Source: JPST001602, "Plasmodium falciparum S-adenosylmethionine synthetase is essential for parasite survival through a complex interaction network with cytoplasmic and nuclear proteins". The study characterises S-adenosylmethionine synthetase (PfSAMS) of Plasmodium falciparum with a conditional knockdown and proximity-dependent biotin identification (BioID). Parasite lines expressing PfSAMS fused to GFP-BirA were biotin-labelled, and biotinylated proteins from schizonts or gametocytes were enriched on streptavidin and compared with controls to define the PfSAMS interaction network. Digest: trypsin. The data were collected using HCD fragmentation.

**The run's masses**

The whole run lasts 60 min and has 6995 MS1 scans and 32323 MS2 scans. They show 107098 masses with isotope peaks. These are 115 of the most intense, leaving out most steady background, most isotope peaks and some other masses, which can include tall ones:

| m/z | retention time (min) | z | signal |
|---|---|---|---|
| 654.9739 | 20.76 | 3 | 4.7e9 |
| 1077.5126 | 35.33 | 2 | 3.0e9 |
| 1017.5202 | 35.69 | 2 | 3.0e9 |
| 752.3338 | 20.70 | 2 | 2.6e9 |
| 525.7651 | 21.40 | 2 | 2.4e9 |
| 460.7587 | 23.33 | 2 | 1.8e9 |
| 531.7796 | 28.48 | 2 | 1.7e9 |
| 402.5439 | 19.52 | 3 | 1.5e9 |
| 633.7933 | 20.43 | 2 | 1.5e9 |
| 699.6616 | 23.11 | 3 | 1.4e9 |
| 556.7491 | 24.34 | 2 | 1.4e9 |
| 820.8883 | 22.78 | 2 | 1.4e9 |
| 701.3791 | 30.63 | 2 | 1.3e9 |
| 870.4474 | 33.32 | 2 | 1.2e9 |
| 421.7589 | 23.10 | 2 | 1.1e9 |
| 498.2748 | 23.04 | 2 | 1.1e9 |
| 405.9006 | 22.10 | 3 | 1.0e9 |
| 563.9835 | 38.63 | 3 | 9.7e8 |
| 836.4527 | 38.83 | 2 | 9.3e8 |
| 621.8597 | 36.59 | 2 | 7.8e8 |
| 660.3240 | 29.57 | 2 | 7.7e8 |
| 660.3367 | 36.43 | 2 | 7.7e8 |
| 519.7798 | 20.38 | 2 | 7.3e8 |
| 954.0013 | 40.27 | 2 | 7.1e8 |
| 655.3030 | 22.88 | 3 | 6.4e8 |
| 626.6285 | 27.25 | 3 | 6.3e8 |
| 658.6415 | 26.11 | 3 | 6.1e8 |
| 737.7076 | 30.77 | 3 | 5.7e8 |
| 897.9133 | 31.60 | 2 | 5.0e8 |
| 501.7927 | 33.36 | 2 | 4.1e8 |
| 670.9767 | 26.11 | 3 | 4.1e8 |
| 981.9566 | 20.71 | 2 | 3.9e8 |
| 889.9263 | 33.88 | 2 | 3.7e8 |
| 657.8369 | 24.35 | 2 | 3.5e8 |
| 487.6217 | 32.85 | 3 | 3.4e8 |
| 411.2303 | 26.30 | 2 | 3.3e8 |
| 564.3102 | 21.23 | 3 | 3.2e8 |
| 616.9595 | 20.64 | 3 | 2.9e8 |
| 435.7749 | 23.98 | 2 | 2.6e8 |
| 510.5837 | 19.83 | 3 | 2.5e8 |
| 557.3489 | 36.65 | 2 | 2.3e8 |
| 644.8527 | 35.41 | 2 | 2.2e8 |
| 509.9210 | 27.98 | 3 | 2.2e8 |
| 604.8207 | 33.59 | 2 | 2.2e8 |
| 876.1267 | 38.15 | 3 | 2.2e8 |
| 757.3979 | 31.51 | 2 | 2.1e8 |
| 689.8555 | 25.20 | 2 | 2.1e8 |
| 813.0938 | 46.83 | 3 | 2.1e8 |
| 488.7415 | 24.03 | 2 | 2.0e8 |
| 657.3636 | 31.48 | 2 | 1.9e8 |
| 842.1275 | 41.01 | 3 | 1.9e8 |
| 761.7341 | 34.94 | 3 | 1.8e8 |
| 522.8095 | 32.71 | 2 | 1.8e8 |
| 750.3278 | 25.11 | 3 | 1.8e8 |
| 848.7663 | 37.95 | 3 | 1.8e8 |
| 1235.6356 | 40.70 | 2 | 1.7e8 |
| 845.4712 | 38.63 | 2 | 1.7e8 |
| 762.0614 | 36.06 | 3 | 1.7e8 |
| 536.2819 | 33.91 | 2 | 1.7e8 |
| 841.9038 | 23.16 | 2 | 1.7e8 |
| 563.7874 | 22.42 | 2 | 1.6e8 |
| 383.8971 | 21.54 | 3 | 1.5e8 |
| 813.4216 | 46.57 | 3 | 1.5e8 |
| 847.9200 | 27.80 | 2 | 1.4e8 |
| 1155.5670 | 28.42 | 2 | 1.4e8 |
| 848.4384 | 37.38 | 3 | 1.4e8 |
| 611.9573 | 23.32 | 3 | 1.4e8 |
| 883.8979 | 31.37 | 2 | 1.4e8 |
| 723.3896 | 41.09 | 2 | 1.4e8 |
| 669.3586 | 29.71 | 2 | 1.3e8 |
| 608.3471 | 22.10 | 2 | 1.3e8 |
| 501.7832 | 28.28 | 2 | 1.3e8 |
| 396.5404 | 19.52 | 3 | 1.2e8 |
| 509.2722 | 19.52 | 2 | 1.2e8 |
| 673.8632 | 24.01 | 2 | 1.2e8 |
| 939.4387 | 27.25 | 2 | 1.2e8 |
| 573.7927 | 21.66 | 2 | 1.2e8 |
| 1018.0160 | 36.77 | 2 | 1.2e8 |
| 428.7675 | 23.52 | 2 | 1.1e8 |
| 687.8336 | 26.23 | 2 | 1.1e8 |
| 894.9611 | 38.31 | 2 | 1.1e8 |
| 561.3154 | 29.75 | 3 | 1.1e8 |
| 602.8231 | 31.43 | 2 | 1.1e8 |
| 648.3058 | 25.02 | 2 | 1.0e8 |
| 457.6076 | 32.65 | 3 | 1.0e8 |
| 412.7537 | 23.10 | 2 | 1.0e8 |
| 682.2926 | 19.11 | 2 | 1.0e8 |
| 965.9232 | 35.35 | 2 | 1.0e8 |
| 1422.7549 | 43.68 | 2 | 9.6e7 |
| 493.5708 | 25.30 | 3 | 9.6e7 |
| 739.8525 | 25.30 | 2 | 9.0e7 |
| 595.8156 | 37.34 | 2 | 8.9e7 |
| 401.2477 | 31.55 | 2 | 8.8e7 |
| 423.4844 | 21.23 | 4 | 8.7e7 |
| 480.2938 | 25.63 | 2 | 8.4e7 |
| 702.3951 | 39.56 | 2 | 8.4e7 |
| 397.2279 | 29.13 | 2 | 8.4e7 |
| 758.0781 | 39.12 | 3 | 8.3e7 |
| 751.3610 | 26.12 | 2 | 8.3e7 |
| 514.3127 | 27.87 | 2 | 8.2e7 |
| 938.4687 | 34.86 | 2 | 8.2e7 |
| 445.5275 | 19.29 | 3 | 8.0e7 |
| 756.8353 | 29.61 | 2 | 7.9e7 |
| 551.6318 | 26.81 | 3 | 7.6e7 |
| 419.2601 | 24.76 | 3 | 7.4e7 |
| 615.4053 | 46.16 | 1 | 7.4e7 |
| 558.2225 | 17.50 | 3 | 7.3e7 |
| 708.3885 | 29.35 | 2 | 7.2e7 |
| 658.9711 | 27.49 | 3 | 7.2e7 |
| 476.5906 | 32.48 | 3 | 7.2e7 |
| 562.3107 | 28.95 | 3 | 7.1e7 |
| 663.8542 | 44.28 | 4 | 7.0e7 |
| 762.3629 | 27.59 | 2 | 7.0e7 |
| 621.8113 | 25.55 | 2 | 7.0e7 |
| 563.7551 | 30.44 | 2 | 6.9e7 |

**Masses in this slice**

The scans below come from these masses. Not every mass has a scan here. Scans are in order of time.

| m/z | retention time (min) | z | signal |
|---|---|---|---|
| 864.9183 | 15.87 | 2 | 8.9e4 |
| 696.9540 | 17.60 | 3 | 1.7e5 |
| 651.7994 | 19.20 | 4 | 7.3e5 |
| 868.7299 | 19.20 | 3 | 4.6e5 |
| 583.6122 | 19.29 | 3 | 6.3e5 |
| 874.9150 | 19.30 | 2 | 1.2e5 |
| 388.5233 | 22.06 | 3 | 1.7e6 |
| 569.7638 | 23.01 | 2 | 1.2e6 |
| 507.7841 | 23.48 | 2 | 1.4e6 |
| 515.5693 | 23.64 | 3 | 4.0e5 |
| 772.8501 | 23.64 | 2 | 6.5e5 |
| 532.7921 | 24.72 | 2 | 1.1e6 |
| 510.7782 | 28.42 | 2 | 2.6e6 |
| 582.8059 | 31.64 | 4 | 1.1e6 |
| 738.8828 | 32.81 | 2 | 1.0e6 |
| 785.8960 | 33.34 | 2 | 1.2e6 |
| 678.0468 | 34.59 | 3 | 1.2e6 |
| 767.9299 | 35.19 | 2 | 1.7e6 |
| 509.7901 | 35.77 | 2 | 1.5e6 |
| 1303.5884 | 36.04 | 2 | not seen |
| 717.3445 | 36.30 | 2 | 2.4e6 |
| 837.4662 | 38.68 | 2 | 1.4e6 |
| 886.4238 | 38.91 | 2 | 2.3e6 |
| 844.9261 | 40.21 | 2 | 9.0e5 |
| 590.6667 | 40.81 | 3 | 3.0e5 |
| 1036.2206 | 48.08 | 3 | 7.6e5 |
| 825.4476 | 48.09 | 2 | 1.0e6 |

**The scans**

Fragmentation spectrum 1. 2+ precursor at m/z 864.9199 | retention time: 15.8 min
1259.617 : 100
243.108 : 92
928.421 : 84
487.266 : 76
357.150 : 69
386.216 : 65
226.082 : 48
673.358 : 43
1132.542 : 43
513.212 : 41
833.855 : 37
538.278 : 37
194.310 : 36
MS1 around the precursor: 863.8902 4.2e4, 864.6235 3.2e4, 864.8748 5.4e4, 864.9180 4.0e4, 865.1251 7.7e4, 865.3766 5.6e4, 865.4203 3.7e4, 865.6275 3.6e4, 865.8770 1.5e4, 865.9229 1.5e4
Fragment ions: 386.216 (y3 +PNR); 487.266 (y4 +T); 673.358 (y6 +SV); 1259.617 (y11); 243.108 (b2 +NQ); 357.150 (b3 +N); 928.421 (b8); 226.082 (b2-NH3)
Likeliest peptide: NQNIQSNEQSVTPNR
ID confidence: almost certain

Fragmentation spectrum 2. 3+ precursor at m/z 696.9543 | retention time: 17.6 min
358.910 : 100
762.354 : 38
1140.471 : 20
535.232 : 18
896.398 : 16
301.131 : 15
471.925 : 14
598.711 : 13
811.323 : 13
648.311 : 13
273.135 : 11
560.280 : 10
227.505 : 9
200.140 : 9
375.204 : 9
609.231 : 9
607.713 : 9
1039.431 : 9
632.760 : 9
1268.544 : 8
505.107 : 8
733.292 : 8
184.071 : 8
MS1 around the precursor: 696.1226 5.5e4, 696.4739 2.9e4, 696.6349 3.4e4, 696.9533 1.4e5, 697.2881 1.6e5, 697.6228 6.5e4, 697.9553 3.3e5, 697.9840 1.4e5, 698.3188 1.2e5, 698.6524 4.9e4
Fragment ions: 375.204 (y3 +NNK); 535.232 (y4 +C[+57.0215]); 648.311 (y5 +I); 762.354 (y6 +N); 184.071 (b3++ +DNH); 609.231 (b5 +NQ); 607.713 (b10++); 598.711 (b10-H2O++)
Likeliest peptide: DNHNQC[+57.0215]EDNSINIC[+57.0215]NNK
ID confidence: highly likely

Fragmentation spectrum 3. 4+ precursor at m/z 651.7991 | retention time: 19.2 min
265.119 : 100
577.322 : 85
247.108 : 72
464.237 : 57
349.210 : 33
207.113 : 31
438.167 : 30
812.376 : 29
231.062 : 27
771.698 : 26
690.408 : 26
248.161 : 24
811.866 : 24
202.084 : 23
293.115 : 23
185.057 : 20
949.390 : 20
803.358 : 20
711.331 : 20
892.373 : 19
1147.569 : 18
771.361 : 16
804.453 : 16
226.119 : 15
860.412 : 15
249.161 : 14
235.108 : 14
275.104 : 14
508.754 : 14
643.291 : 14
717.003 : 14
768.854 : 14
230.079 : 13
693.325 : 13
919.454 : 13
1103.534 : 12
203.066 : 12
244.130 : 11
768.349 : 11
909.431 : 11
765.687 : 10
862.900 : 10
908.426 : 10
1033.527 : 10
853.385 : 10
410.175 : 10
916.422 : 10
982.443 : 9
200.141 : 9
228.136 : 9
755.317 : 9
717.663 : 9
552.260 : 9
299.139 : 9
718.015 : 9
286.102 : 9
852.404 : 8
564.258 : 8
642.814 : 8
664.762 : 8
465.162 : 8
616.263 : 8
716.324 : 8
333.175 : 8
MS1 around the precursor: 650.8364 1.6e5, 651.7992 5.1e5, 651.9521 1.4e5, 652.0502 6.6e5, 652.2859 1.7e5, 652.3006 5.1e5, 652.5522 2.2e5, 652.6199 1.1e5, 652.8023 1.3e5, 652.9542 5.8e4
Fragment ions: 248.161 (y2 +TK); 349.210 (y3 +T); 464.237 (y4 +D); 577.322 (y5 +I); 690.408 (y6 +I); 804.453 (y7 +N); 1033.527 (y9 +ND); 1147.569 (y10 +N); 860.412 (y15++); 693.325 (y18+++ +DDK); 717.003 (y19+++ +A); 771.361 (y20+++ +Y); 293.115 (b2 +EY); 508.754 (y9-NH3++); 275.104 (b2-H2O); 438.167 (b3-H2O); 892.373 (b15-NH3++); 949.390 (b16-NH3++); 265.119 (a2); 200.141 (internal-NI-CO); 202.084 (internal-ND-CO); 203.066 (internal-DD-CO); 207.113 (internal-YA-CO); 228.136 (internal-NI); 230.079 (internal-ND); 231.062 (internal-DD); 235.108 (internal-YA); 244.130 (internal-DK); 465.162 (internal-YADD); 771.698 (y20+++ iso1)
Likeliest peptide: EYYADDKNTNDKNNDNIIDTTK
ID confidence: almost certain

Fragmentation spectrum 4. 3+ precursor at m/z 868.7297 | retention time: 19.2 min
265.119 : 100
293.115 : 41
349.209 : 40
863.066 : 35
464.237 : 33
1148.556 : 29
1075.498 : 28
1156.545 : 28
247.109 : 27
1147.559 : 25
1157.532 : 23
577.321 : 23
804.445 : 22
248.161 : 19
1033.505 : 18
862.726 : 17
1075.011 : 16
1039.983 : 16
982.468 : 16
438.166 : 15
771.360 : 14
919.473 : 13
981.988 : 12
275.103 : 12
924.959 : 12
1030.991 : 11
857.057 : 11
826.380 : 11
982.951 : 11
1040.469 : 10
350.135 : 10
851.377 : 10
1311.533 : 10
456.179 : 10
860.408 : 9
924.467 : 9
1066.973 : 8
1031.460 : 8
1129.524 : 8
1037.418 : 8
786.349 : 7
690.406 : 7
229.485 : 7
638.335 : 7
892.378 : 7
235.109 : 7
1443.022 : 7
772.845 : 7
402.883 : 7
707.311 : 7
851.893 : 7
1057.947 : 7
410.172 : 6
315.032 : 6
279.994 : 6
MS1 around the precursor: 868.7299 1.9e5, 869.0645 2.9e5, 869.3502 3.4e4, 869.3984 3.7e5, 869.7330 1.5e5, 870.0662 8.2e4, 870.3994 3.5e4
The same neutral mass as scan 3, in a different charge state and at about the same time. The peaks in common include that scan's y4, y5, y6, y7, y9, y10, y15++ and y20+++.
Fragment ions: 248.161 (y2 +TK); 349.209 (y3 +T); 464.237 (y4 +D); 577.321 (y5 +I); 690.406 (y6 +I); 804.445 (y7 +N); 919.473 (y8 +D); 1033.505 (y9 +N); 1147.559 (y10 +N); 638.335 (y11++ +K); 860.408 (y15++); 924.467 (y16++ +K); 981.988 (y17++ +D); 1075.011 (y19++ +AD); 1156.545 (y20++ +Y); 771.360 (y20+++); 293.115 (b2 +EY); 456.179 (b3 +Y); 786.349 (b13++); 851.893 (y15-NH3++); 1030.991 (y18-NH3++); 275.103 (b2-H2O); 438.166 (b3-H2O); 1311.533 (b11-H2O); 265.119 (a2); 862.726 (prec-H2O+++); 863.066 (prec-NH3+++); 235.109 (internal-YA); 350.135 (internal-YAD); 1148.556 (y10 iso1)
Likeliest peptide: EYYADDKNTNDKNNDNIIDTTK
ID confidence: almost certain

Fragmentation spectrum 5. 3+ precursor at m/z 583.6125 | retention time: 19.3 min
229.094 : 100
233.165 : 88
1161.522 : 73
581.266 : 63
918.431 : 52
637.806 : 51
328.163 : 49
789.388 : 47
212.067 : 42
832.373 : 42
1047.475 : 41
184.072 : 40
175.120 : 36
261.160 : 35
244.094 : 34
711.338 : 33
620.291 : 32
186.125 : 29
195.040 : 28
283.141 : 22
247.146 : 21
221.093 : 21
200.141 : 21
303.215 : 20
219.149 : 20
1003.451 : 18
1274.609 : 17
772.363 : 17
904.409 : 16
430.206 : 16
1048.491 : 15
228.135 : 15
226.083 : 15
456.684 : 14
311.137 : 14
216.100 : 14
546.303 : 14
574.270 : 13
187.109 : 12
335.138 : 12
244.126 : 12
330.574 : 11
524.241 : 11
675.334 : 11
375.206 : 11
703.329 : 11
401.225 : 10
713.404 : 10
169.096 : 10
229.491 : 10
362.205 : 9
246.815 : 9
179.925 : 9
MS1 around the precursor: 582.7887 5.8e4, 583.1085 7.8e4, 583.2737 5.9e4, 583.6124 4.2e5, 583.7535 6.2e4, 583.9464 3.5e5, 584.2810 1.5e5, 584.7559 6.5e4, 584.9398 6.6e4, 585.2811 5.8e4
Fragment ions: 175.120 (y1 +R); 303.215 (y2 +K); 546.303 (y4 +NE); 789.388 (y6 +NE); 918.431 (y7 +E); 1047.475 (y8 +E); 524.241 (y8++); 1161.522 (y9 +N); 581.266 (y9++); 1274.609 (y10 +I); 637.806 (y10++); 711.338 (y11++ +F); 229.094 (b2 +NN); 328.163 (b3 +V); 772.363 (y6-NH3); 212.067 (b2-NH3); 311.137 (b3-NH3); 200.141 (internal-IN-CO); 216.100 (internal-NE-CO); 219.149 (internal-VF-CO); 226.083 (internal-NE-H2O); 228.135 (internal-IN); 233.165 (internal-FI-CO); 244.094 (internal-NE); 247.146 (internal-VF); 261.160 (internal-FI); 375.206 (internal-FIN)
Likeliest peptide: NNVFINEENENEKR
ID confidence: almost certain

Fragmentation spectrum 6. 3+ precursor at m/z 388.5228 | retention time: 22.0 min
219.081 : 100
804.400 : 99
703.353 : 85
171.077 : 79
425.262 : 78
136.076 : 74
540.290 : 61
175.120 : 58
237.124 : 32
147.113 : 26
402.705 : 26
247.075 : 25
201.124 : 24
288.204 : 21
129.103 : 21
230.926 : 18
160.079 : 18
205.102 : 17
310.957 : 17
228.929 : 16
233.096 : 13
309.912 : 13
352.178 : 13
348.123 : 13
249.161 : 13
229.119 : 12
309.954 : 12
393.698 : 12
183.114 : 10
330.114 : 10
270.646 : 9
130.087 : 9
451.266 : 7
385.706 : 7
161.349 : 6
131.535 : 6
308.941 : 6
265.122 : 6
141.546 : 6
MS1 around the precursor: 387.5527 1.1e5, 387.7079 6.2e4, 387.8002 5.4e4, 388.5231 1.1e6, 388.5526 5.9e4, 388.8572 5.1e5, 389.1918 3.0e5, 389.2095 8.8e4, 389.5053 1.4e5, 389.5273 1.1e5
Fragment ions: 175.120 (y1 +R); 288.204 (y2 +I); 425.262 (y3 +H); 540.290 (y4 +D); 270.646 (y4++); 703.353 (y5 +Y); 352.178 (y5++); 804.400 (y6 +T); 402.705 (y6++); 229.119 (b2 +ID); 393.698 (y6-H2O++); 201.124 (a2); 205.102 (internal-MT-CO); 219.081 (internal-DM-CO); 233.096 (internal-MT); 247.075 (internal-DM); 330.114 (internal-DMT-H2O); 348.123 (internal-DMT); 136.076 (Y immonium)
Likeliest peptide: IDMTYDHIR
ID confidence: almost certain

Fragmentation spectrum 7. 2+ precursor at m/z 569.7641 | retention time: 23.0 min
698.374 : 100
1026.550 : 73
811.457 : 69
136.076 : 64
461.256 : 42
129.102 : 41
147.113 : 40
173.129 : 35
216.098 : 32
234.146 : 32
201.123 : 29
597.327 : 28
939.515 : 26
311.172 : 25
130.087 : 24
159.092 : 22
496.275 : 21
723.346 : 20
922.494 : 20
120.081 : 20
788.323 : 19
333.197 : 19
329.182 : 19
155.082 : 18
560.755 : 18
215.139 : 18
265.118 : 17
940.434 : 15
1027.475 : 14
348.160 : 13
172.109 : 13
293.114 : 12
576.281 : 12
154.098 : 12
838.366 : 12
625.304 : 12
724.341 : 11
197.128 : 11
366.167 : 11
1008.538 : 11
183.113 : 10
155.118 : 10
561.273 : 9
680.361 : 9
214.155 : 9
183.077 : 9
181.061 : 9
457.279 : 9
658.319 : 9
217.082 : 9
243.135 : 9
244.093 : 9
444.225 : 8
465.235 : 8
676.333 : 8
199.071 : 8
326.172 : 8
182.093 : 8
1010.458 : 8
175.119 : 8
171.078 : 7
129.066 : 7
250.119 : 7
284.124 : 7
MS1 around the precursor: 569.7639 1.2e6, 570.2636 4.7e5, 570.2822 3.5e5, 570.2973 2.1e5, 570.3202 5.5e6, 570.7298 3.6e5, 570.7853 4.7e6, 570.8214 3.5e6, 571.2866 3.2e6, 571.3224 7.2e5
Fragment ions: 147.113 (y1 +K); 333.197 (y2 +W); 576.281 (y4 +NE); 723.346 (y5 +F); 838.366 (y6 +D); 1010.458 (y8 +AT); 129.102 (y1-H2O); 130.087 (y1-NH3); 444.225 (y3-H2O); 182.093 (b2-H2O); 183.077 (b2-NH3); 284.124 (b3-NH3); 788.323 (b7-H2O); 172.109 (a2); 560.755 (prec-H2O++); 120.081 (F immonium); 159.092 (W immonium)
Likeliest peptide: QATDFNEWK
ID confidence: almost certain
Likely co-fragmented peptide: ISQITTYVSK, charge 2, m/z 570.32; its peaks: 201.123 (b2); 234.146 (y2); 329.182 (b3); 496.275 (y4); 597.327 (y5); 698.374 (y6); 811.457 (y7); 939.515 (y8); 1026.550 (y9)

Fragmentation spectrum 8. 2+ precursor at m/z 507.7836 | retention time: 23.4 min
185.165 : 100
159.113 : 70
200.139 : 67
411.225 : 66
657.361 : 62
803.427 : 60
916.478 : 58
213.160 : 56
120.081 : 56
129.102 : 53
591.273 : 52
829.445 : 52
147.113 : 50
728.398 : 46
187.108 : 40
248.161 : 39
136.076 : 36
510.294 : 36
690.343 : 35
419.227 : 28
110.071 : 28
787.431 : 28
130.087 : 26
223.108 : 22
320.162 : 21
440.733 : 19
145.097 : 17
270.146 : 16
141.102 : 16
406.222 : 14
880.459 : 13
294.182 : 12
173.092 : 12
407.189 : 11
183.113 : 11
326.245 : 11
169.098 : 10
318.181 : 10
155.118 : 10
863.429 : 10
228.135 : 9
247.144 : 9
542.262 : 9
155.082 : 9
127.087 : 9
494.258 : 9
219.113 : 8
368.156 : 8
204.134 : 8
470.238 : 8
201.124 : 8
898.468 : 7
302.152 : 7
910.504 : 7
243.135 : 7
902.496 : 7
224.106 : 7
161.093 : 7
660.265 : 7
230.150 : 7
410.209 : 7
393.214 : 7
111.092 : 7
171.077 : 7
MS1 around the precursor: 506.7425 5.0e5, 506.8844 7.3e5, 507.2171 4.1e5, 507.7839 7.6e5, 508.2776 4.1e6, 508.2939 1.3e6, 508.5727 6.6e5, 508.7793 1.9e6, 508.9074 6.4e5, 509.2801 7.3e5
Fragment ions: 147.113 (y1 +K); 787.431 (y7); 228.135 (b2 +NI); 129.102 (y1-H2O); 130.087 (y1-NH3); 200.139 (a2)
Likeliest peptide: NIDLQNAVK
ID confidence: highly likely

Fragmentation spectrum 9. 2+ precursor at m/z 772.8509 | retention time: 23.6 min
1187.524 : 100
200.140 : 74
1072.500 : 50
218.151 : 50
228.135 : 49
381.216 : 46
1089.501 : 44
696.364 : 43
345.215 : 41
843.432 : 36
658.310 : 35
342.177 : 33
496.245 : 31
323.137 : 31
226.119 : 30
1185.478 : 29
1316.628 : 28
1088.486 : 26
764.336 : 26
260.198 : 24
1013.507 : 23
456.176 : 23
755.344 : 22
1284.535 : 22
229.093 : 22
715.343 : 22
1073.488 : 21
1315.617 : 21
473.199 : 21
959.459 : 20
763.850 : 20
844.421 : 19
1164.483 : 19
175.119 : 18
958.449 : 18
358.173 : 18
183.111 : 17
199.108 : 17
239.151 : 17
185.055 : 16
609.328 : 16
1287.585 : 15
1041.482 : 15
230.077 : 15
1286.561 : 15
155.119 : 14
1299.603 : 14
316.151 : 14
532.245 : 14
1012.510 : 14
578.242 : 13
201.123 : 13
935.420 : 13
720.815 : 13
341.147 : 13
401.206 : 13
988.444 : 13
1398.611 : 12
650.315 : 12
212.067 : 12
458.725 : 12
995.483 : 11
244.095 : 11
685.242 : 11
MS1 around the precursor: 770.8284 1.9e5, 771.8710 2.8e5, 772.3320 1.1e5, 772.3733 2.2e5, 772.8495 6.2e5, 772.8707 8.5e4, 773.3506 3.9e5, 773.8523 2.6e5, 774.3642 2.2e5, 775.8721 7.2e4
Fragment ions: 218.151 (y2 +AK); 381.216 (y3 +Y); 496.245 (y4 +D); 609.328 (y5 +L); 696.364 (y6 +S); 843.432 (y7 +F); 958.449 (y8 +D); 1072.500 (y9 +N); 1187.524 (y10 +D); 1315.617 (y11 +K); 658.310 (y11++); 715.343 (y12++ +N); 230.077 (b2 +DN); 358.173 (b3 +K); 473.199 (b4 +D); 1164.483 (b10); 200.140 (y2-H2O); 201.123 (y2-NH3); 212.067 (b2-H2O); 341.147 (b3-NH3); 456.176 (b4-NH3); 685.242 (b6-NH3); 763.850 (prec-H2O++); 764.336 (prec-NH3++); 316.151 (internal-SLD); 959.459 (y8 iso1); 1316.628 (y11 iso1)
Likeliest peptide: DNKDNDFSLDYAK
ID confidence: almost certain

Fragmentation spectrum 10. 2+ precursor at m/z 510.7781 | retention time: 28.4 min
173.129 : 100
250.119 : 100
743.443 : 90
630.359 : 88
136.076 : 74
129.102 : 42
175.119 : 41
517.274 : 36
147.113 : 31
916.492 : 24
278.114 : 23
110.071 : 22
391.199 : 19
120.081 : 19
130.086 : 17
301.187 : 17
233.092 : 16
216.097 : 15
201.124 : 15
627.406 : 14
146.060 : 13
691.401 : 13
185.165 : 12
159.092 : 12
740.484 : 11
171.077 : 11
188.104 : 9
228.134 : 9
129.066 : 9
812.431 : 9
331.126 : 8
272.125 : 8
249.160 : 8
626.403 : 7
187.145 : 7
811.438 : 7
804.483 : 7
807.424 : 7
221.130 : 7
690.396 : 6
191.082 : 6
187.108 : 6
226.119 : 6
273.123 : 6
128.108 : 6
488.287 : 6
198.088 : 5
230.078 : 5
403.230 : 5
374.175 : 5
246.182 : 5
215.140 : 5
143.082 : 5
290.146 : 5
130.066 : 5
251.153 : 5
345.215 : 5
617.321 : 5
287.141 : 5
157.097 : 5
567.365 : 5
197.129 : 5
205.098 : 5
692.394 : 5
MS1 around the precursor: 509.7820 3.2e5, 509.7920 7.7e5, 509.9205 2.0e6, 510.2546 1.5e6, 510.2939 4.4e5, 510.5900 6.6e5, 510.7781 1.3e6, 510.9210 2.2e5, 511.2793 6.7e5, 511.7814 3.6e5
Fragment ions: 175.119 (y1 +R); 290.146 (y2 +D); 403.230 (y3 +I); 517.274 (y4 +N); 630.359 (y5 +L); 743.443 (y6 +L); 278.114 (b2 +NY); 391.199 (b3 +L); 273.123 (y2-NH3); 374.175 (b3-NH3); 250.119 (a2); 228.134 (internal-LN); 136.076 (Y immonium)
Likeliest peptide: NYLLNIDR
ID confidence: almost certain

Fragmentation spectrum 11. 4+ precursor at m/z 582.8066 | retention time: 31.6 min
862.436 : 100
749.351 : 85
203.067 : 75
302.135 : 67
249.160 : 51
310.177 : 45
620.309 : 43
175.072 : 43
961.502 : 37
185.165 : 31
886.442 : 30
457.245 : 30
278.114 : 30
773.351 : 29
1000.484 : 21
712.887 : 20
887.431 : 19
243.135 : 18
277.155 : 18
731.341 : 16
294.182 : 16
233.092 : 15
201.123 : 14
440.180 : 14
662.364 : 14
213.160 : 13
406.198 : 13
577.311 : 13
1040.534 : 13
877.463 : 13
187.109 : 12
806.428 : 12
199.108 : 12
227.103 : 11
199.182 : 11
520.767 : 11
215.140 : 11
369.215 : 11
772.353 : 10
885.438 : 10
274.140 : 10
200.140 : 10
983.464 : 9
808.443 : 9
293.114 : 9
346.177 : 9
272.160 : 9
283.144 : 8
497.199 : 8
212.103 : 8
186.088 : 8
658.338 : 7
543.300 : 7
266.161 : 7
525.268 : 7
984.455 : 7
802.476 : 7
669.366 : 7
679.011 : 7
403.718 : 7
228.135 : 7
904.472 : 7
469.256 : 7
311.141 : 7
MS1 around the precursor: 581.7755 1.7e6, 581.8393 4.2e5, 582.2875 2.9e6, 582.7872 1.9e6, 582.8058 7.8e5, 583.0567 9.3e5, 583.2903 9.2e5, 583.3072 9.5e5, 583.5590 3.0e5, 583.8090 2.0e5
Fragment ions: 669.366 (y6); 806.428 (y7 +H); 403.718 (y7++); 877.463 (y8 +A); 1040.534 (y9 +Y); 520.767 (y9++); 577.311 (y10++ +I); 662.364 (y12++ +GL); 712.887 (y13++ +T); 277.155 (b2 +LY); 266.161 (y2-H2O); 904.472 (y17-H2O++); 773.351 (b7-H2O); 886.442 (b8-H2O); 249.160 (a2); 272.160 (internal-LTG)
Likeliest peptide: LYPESNSLTGLIYAHTANVHK
ID confidence: highly likely

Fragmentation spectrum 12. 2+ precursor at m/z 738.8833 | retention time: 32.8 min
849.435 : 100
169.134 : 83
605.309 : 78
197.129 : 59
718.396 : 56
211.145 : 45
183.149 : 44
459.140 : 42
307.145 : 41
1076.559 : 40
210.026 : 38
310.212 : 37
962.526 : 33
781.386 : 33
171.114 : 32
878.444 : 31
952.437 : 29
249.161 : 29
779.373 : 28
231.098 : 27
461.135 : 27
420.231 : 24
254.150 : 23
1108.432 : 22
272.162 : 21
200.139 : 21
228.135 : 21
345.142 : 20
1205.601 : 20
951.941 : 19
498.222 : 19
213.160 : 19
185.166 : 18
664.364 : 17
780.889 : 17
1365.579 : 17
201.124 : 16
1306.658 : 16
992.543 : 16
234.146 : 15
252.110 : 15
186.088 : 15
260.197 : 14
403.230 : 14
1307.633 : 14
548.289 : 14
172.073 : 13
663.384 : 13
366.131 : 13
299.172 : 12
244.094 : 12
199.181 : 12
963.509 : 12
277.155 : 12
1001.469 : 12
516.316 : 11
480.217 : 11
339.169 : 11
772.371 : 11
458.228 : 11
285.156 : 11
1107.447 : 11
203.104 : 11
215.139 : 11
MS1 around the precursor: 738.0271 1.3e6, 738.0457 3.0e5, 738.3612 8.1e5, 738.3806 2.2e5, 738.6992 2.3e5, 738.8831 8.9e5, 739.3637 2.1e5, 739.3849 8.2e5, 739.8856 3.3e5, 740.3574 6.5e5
Fragment ions: 307.145 (y2 +C[+57.0215]K); 420.231 (y3 +L); 548.289 (y4 +Q); 605.309 (y5 +G); 718.396 (y6 +L); 849.435 (y7 +M); 962.526 (y8 +I); 1076.559 (y9 +N); 1205.601 (y10 +E); 1306.658 (y11 +T); 171.114 (b2 +GI); 272.162 (b3 +T); 254.150 (b3-H2O); 498.222 (b5-NH3); 299.172 (internal-LGQ); 345.142 (internal-TEN); 458.228 (internal-ITEN)
Likeliest peptide: GITENIMLGQLC[+57.0215]K
ID confidence: almost certain

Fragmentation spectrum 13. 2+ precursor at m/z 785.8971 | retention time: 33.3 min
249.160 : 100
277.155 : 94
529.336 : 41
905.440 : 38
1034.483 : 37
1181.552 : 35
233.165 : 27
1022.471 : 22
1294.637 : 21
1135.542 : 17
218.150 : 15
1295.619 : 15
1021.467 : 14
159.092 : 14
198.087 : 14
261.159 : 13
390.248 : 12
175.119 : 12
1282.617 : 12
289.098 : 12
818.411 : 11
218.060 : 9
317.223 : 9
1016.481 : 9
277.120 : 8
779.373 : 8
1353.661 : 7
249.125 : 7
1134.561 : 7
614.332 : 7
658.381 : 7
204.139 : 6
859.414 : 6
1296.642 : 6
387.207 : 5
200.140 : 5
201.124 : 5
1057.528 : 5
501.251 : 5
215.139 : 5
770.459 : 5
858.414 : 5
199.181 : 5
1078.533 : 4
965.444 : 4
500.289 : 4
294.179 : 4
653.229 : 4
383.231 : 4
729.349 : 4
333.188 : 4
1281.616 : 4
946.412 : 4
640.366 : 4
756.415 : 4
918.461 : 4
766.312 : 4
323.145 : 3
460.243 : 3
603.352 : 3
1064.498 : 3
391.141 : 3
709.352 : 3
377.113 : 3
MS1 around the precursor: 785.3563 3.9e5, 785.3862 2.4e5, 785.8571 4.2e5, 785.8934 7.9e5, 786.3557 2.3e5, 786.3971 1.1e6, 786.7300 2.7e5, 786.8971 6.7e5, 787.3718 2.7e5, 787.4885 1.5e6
Fragment ions: 218.150 (y2 +AK); 529.336 (y5 +PTI); 658.381 (y6 +E); 818.411 (y7 +C[+57.0215]); 905.440 (y8 +S); 1034.483 (y9 +E); 1181.552 (y10 +F); 1294.637 (y11 +L); 729.349 (y12++ +Y); 277.155 (b2 +LY); 200.140 (y2-H2O); 201.124 (y2-NH3); 640.366 (y6-H2O); 1016.481 (y9-H2O); 249.160 (a2); 215.139 (internal-TI); 233.165 (internal-LF-CO); 249.125 (internal-FE-CO); 261.159 (internal-LF); 277.120 (internal-FE); 377.113 (internal-ESC[+57.0215]); 383.231 (internal-PTIA)
Likeliest peptide: LYLFESC[+57.0215]EPTIAK
ID confidence: almost certain
Likely co-fragmented peptide: GC[+57.0215]AFLYEDIYYR, charge 2, m/z 785.36; its peaks: 175.119 (y1); 218.060 (b2); 289.098 (b3); 614.332 (y4); 1021.467 (y7); 1281.616 (y9)

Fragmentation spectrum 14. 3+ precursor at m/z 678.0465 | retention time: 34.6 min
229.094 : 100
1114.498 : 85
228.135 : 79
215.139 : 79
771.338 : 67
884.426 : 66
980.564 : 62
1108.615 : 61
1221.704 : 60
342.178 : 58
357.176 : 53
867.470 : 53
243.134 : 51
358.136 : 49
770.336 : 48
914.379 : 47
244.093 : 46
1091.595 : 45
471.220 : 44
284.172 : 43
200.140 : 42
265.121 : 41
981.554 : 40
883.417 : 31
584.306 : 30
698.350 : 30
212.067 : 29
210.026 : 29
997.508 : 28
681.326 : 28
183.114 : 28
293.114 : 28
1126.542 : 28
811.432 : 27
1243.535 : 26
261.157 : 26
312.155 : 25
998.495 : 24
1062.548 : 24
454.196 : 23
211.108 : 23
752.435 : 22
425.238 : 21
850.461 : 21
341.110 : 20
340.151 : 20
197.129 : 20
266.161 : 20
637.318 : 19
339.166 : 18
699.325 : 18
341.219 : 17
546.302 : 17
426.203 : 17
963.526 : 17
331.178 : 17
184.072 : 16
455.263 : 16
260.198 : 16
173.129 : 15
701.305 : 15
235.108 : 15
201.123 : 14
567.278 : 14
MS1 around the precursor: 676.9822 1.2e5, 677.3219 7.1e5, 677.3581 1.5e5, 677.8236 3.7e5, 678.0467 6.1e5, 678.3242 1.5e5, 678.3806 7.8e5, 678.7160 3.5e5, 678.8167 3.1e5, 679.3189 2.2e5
Fragment ions: 284.172 (y2 +HK); 752.435 (y6); 867.470 (y7 +D); 980.564 (y8 +I); 1108.615 (y9 +Q); 1221.704 (y10 +I); 228.135 (b2 +IN); 357.176 (b3 +E); 584.306 (b5 +IN); 698.350 (b6 +N); 811.432 (b7 +L); 266.161 (y2-H2O); 425.238 (y7-H2O++); 963.526 (y8-NH3); 1091.595 (y9-NH3); 546.302 (y9-NH3++); 211.108 (b2-NH3); 339.166 (b3-H2O); 340.151 (b3-NH3); 567.278 (b5-NH3); 681.326 (b6-NH3); 200.140 (a2); 341.219 (internal-NLI); 342.178 (internal-INN); 455.263 (internal-INNL); 471.220 (internal-NEIN)
Likeliest peptide: INEINNLIQIDNIQIHK
ID confidence: almost certain

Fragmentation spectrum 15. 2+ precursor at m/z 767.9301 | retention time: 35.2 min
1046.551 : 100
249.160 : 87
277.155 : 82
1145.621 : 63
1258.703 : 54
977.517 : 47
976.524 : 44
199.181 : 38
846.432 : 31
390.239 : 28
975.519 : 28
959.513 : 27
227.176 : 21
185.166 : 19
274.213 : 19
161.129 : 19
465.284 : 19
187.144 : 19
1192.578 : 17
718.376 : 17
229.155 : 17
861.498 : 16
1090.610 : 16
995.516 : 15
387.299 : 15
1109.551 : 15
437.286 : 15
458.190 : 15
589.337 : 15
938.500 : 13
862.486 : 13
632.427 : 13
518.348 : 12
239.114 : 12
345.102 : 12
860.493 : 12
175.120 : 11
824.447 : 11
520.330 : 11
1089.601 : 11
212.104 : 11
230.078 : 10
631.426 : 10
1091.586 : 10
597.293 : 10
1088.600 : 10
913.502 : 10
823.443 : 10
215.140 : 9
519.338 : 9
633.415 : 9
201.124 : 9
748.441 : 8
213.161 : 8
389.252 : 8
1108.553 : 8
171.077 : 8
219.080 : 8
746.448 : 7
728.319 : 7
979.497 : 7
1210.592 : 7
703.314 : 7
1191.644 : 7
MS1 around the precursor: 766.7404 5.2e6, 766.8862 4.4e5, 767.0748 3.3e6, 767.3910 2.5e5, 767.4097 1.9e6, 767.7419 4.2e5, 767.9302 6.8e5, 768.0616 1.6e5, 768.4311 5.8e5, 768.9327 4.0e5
Fragment ions: 175.120 (y1 +R); 389.252 (y3 +TL); 589.337 (y5 +AE); 718.376 (y6 +E); 846.432 (y7 +Q); 959.513 (y8 +L); 1046.551 (y9 +S); 1145.621 (y10 +V); 1258.703 (y11 +I); 277.155 (b2 +YI); 390.239 (b3 +I); 249.160 (a2); 185.166 (internal-IV-CO); 187.144 (internal-TL-CO); 199.181 (internal-II-CO); 201.124 (internal-SL); 213.161 (internal-IV); 215.140 (internal-TL); 227.176 (internal-II); 458.190 (internal-QEAE)
Likeliest peptide: YIIVSLQEAETLR
ID confidence: almost certain

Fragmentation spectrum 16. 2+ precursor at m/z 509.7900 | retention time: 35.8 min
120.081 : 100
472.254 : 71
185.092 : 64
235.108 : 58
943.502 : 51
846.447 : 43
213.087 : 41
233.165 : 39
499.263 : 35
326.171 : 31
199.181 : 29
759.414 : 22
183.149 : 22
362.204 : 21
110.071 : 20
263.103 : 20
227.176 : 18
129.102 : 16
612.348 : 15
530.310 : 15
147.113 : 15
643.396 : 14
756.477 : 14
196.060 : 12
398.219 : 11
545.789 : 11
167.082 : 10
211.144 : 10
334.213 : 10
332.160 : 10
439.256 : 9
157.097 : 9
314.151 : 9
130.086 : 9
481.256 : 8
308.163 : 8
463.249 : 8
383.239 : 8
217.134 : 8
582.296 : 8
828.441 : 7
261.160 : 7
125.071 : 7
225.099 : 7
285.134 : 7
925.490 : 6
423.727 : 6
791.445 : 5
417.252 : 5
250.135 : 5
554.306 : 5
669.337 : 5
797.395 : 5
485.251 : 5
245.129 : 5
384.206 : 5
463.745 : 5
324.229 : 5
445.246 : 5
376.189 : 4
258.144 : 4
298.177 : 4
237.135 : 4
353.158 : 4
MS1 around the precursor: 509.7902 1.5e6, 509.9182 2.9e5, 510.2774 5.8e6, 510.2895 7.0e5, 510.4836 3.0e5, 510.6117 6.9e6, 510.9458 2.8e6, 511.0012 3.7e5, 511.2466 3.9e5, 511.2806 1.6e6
Fragment ions: 147.113 (y1 +K); 383.239 (y3 +HV); 530.310 (y4 +F); 643.396 (y5 +I); 756.477 (y6 +L); 263.103 (b2 +DF); 376.189 (b3 +L); 129.102 (y1-H2O); 130.086 (y1-NH3); 235.108 (a2); 384.206 (internal-FHV); 398.219 (internal-IFH); 110.071 (H immonium); 120.081 (F immonium)
Likeliest peptide: DFLIFHVK
ID confidence: almost certain
Likely co-fragmented peptide: DPILFPSFIHSQK, charge 3, m/z 510.28; its peaks: 213.087 (b2); 326.171 (b3); 362.204 (y3); 439.256 (b4); 499.263 (y4); 612.348 (y5); 759.414 (y6); 846.447 (y7); 943.502 (y8)

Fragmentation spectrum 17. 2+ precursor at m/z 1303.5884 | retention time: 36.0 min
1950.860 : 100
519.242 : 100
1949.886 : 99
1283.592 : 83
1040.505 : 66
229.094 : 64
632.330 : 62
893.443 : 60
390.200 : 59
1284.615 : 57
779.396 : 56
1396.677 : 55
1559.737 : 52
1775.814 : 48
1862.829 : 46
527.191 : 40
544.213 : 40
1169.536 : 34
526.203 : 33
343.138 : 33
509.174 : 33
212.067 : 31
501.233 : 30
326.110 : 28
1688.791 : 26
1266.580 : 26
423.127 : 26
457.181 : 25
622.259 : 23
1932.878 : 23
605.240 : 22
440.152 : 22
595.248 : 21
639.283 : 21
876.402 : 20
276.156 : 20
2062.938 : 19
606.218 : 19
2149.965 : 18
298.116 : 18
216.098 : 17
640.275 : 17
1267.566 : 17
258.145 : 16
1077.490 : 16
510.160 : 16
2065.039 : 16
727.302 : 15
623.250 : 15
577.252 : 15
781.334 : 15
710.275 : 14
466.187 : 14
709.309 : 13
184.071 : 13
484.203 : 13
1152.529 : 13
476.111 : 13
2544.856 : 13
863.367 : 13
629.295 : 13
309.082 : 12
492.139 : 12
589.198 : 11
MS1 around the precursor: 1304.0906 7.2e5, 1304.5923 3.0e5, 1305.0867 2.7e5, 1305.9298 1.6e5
Fragment ions: 276.156 (y2 +EK); 390.200 (y3 +N); 519.242 (y4 +E); 632.330 (y5 +I); 779.396 (y6 +F); 893.443 (y7 +N); 1040.505 (y8 +F); 1169.536 (y9 +E); 1283.592 (y10 +N); 1396.677 (y11 +L); 1559.737 (y12 +Y); 1688.791 (y13 +E); 1775.814 (y14 +S); 1862.829 (y15 +S); 1949.886 (y16 +S); 2062.938 (y17 +I); 229.094 (b2 +NN); 343.138 (b3 +N); 457.181 (b4 +N); 544.213 (b5 +S); 258.145 (y2-H2O); 501.233 (y4-H2O); 876.402 (y7-NH3); 1152.529 (y9-NH3); 1266.580 (y10-NH3); 1932.878 (y16-NH3); 212.067 (b2-NH3); 326.110 (b3-NH3); 440.152 (b4-NH3); 526.203 (b5-H2O); 527.191 (b5-NH3); 639.283 (b6-H2O); 640.275 (b6-NH3); 727.302 (b7-NH3)
Likeliest peptide: NNNNSISSSEYLNEFNFIENEK
ID confidence: almost certain

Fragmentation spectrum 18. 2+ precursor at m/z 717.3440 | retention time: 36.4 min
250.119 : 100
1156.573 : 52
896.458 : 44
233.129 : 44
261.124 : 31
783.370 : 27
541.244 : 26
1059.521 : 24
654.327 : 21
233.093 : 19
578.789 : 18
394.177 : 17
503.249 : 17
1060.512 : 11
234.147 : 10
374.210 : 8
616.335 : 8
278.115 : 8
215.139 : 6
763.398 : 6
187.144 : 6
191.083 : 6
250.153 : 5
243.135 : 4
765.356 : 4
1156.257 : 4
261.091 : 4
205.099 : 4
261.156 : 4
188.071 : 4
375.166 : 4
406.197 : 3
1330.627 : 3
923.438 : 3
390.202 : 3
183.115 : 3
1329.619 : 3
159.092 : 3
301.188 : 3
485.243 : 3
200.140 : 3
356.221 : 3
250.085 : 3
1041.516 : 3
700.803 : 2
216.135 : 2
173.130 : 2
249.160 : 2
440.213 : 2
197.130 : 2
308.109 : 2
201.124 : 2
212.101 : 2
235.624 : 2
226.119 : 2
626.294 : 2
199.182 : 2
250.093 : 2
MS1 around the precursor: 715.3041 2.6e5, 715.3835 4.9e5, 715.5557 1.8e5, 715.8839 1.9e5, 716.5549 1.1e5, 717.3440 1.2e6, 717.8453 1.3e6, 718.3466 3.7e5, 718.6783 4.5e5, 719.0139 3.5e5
Fragment ions: 234.147 (y2 +SK); 394.177 (y3 +C[+57.0215]); 541.244 (y4 +F); 654.327 (y5 +I); 783.370 (y6 +E); 896.458 (y7 +L); 1059.521 (y8 +Y); 1156.573 (y9 +P); 578.789 (y9++); 278.115 (b2 +NY); 375.166 (b3 +P); 216.135 (y2-H2O); 765.356 (y6-H2O); 440.213 (y7-NH3++); 1041.516 (y8-H2O); 261.091 (b2-NH3); 250.119 (a2); 215.139 (internal-LE-CO); 233.129 (internal-YP-CO); 243.135 (internal-LE); 261.124 (internal-YP); 308.109 (internal-FC[+57.0215]); 356.221 (internal-LEI); 374.210 (internal-PYL); 390.202 (internal-EIF); 406.197 (internal-YLE); 503.249 (internal-PYLE); 616.335 (internal-PYLEI)
Likeliest peptide: NYPYLEIFC[+57.0215]SK
ID confidence: almost certain

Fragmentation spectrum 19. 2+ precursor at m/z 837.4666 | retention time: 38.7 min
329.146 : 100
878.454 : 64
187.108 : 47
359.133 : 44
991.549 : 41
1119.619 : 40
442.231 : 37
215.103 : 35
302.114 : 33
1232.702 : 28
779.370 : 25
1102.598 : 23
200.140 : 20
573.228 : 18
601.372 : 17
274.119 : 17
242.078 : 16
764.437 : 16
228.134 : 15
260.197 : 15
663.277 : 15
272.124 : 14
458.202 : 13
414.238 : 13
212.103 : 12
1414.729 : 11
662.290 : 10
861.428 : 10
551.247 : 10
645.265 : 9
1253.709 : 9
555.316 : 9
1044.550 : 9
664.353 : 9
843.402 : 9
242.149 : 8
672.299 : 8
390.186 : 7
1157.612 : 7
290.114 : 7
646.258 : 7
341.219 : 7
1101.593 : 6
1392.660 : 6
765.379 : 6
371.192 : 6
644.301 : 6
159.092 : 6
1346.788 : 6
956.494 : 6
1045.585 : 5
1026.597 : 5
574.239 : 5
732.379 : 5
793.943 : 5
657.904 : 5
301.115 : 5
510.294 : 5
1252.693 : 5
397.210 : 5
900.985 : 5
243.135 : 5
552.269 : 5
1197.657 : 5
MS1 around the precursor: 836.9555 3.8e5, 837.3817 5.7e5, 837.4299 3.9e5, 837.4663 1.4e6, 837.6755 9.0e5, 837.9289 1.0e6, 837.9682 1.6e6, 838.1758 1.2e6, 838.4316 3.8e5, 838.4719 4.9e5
Fragment ions: 260.197 (y2 +IK); 601.372 (y6); 764.437 (y7 +Y); 1119.619 (y10 +QLN); 1232.702 (y11 +L); 215.103 (b2 +DV); 329.146 (b3 +N); 442.231 (b4 +L); 555.316 (b5 +L); 1414.729 (b13); 1102.598 (y10-NH3); 187.108 (a2); 414.238 (a4); 200.140 (internal-NL-CO); 228.134 (internal-NL); 242.149 (internal-LQ); 341.219 (internal-NLL)
Likeliest peptide: DVNLLQLNYGGNLIK
ID confidence: almost certain

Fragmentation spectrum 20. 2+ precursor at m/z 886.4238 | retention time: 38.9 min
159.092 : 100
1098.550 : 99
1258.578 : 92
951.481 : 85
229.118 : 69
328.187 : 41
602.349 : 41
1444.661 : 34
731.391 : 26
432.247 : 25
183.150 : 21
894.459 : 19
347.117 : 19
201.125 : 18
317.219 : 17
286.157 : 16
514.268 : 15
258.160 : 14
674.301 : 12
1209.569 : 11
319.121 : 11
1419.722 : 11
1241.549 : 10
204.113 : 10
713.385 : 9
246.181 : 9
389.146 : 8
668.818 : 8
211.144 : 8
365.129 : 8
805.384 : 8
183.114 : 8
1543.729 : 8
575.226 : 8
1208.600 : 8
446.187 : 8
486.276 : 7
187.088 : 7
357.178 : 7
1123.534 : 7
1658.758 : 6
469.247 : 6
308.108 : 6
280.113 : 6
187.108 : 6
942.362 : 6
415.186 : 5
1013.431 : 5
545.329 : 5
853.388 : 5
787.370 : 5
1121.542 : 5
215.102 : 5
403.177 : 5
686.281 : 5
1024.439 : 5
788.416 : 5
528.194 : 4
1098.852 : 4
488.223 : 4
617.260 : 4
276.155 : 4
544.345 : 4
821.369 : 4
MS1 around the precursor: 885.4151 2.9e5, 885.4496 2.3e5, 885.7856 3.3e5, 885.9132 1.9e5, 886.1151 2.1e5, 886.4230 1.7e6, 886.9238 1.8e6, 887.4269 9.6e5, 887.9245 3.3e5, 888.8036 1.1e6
Fragment ions: 246.181 (y2 +VK); 317.219 (y3 +A); 432.247 (y4 +D); 545.329 (y5 +I); 602.349 (y6 +G); 731.391 (y7 +E); 894.459 (y8 +Y); 951.481 (y9 +G); 1098.550 (y10 +F); 1258.578 (y11 +C[+57.0215]); 1444.661 (y12 +W); 1543.729 (y13 +V); 1658.758 (y14 +D); 229.118 (b2 +ID); 328.187 (b3 +V); 514.268 (b4 +W); 674.301 (b5 +C[+57.0215]); 821.369 (b6 +F); 713.385 (y7-H2O); 1241.549 (y11-NH3); 201.125 (a2); 486.276 (a4); 187.108 (internal-DV-CO); 215.102 (internal-DV); 258.160 (internal-VW-CO); 280.113 (internal-C[+57.0215]F-CO); 286.157 (internal-VW); 308.108 (internal-C[+57.0215]F); 319.121 (internal-WC[+57.0215]-CO); 347.117 (internal-WC[+57.0215]); 357.178 (internal-GIDA); 365.129 (internal-C[+57.0215]FG); 415.186 (internal-EGID); 446.187 (internal-VWC[+57.0215]); 528.194 (internal-C[+57.0215]FGY); 159.092 (W immonium)
Likeliest peptide: IDVWC[+57.0215]FGYEGIDAVK
ID confidence: almost certain

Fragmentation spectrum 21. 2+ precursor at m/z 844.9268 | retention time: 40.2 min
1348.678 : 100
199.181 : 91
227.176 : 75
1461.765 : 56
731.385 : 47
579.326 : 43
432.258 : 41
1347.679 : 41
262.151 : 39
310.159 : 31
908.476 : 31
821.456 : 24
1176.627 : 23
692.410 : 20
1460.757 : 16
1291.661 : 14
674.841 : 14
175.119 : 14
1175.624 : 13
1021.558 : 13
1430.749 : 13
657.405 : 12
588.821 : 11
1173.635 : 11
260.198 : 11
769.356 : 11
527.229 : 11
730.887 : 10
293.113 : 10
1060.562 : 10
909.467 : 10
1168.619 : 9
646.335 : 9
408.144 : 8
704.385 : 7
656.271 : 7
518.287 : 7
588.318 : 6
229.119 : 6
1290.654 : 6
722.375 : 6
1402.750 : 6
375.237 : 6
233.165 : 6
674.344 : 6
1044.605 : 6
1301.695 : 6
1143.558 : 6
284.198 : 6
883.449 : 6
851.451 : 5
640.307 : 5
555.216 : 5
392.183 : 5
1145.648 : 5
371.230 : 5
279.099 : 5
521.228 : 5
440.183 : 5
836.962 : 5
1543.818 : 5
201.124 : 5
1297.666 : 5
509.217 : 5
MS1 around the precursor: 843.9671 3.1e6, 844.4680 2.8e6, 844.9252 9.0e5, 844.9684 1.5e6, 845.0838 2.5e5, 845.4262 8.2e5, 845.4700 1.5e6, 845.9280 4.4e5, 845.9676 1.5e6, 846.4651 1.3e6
Fragment ions: 260.198 (y2 +IK); 518.287 (y4 +EE); 704.385 (y6 +SV); 851.451 (y7 +F); 908.476 (y8 +G); 1021.558 (y9 +I); 1168.619 (y10 +F); 1297.666 (y11 +E); 229.119 (b2 +ID); 392.183 (b3 +Y); 521.228 (b4 +E); 371.230 (y3-H2O); 201.124 (a2)
Likeliest peptide: IDYEFIGFSVEEIK
ID confidence: highly likely

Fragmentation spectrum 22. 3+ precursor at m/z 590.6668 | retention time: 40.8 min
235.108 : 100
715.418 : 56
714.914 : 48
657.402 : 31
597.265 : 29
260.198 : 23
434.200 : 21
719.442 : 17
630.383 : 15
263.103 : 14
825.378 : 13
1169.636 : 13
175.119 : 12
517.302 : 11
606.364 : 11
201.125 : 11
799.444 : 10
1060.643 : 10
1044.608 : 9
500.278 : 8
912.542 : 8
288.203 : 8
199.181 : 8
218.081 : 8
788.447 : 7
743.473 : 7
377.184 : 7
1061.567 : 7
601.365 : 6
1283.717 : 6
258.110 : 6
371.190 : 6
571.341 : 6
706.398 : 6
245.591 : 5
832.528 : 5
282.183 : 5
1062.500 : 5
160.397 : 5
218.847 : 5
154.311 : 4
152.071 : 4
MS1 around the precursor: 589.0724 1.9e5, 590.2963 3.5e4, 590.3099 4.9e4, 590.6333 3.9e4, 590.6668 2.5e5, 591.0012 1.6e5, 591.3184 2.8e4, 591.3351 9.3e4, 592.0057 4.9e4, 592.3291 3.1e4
Fragment ions: 175.119 (y1 +R); 377.184 (y3 +SD); 434.200 (y4 +G); 597.265 (y5 +Y); 825.378 (y7 +DI); 606.364 (b5); 719.442 (b6 +L); 832.528 (b7 +I); 1060.643 (b9 +LD); 199.181 (a2)
Likeliest peptide: ILLHELILDIYGSDR
ID confidence: almost certain

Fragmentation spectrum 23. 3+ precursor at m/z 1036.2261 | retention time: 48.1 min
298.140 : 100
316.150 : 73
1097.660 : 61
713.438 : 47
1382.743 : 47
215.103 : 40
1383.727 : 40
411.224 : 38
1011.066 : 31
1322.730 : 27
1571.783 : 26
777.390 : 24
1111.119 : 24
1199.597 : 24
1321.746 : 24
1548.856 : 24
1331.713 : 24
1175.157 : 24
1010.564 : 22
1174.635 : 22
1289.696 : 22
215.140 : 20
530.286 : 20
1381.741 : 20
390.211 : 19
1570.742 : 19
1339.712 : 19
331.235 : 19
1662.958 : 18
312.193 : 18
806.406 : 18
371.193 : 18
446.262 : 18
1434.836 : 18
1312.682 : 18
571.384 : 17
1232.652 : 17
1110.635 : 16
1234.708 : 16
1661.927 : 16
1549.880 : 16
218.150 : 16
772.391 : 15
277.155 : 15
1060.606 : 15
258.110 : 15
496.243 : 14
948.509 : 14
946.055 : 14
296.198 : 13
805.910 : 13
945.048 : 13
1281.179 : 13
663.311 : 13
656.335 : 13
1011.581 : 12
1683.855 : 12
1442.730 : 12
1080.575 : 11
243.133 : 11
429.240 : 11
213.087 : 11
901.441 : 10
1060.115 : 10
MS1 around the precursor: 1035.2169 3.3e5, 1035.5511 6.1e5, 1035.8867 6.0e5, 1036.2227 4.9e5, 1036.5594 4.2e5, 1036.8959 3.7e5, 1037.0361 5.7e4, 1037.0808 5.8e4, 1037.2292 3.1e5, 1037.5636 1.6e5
Fragment ions: 218.150 (y2 +AK); 331.235 (y3 +I); 446.262 (y4 +D); 1097.660 (y11); 1234.708 (y12 +H); 1321.746 (y13 +S); 1434.836 (y14 +I); 1548.856 (y15 +N); 945.048 (y18++ +NLL); 1010.564 (y19++ +M); 1060.115 (y20++ +V); 1110.635 (y21++ +T); 1174.635 (y23++ +GA); 1339.712 (y26++ +TND); 215.103 (b2 +DV); 316.150 (b3 +T); 429.240 (b4 +I); 530.286 (b5 +T); 298.140 (b3-H2O); 411.224 (b4-H2O); 215.140 (internal-TI); 1011.066 (y19++ iso1)
Likeliest peptide: DVTITNDGATVMNLLNISHPAASILVDIAK
ID confidence: almost certain

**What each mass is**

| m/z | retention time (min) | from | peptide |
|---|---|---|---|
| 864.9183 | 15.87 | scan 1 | NQNIQSNEQSVTPNR |
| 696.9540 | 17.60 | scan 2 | DNHNQC[+57.0215]EDNSINIC[+57.0215]NNK |
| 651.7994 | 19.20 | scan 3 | EYYADDKNTNDKNNDNIIDTTK |
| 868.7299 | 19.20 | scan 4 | EYYADDKNTNDKNNDNIIDTTK |
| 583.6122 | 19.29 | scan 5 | NNVFINEENENEKR |
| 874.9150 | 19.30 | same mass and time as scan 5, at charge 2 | NNVFINEENENEKR |
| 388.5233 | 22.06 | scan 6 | IDMTYDHIR |
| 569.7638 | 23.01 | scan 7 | QATDFNEWK |
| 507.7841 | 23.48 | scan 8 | NIDLQNAVK |
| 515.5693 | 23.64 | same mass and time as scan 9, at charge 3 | DNKDNDFSLDYAK |
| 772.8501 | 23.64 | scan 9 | DNKDNDFSLDYAK |
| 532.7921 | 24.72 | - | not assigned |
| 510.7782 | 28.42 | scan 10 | NYLLNIDR |
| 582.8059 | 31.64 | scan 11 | LYPESNSLTGLIYAHTANVHK |
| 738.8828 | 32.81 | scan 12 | GITENIMLGQLC[+57.0215]K |
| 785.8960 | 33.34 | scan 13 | LYLFESC[+57.0215]EPTIAK |
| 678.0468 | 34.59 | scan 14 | INEINNLIQIDNIQIHK |
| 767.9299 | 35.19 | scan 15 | YIIVSLQEAETLR |
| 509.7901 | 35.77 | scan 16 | DFLIFHVK |
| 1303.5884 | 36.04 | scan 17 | NNNNSISSSEYLNEFNFIENEK |
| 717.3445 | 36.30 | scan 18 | NYPYLEIFC[+57.0215]SK |
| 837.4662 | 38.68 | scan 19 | DVNLLQLNYGGNLIK |
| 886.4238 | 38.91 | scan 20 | IDVWC[+57.0215]FGYEGIDAVK |
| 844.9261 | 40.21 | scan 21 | IDYEFIGFSVEEIK |
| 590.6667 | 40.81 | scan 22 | ILLHELILDIYGSDR |
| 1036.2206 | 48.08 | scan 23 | DVTITNDGATVMNLLNISHPAASILVDIAK |
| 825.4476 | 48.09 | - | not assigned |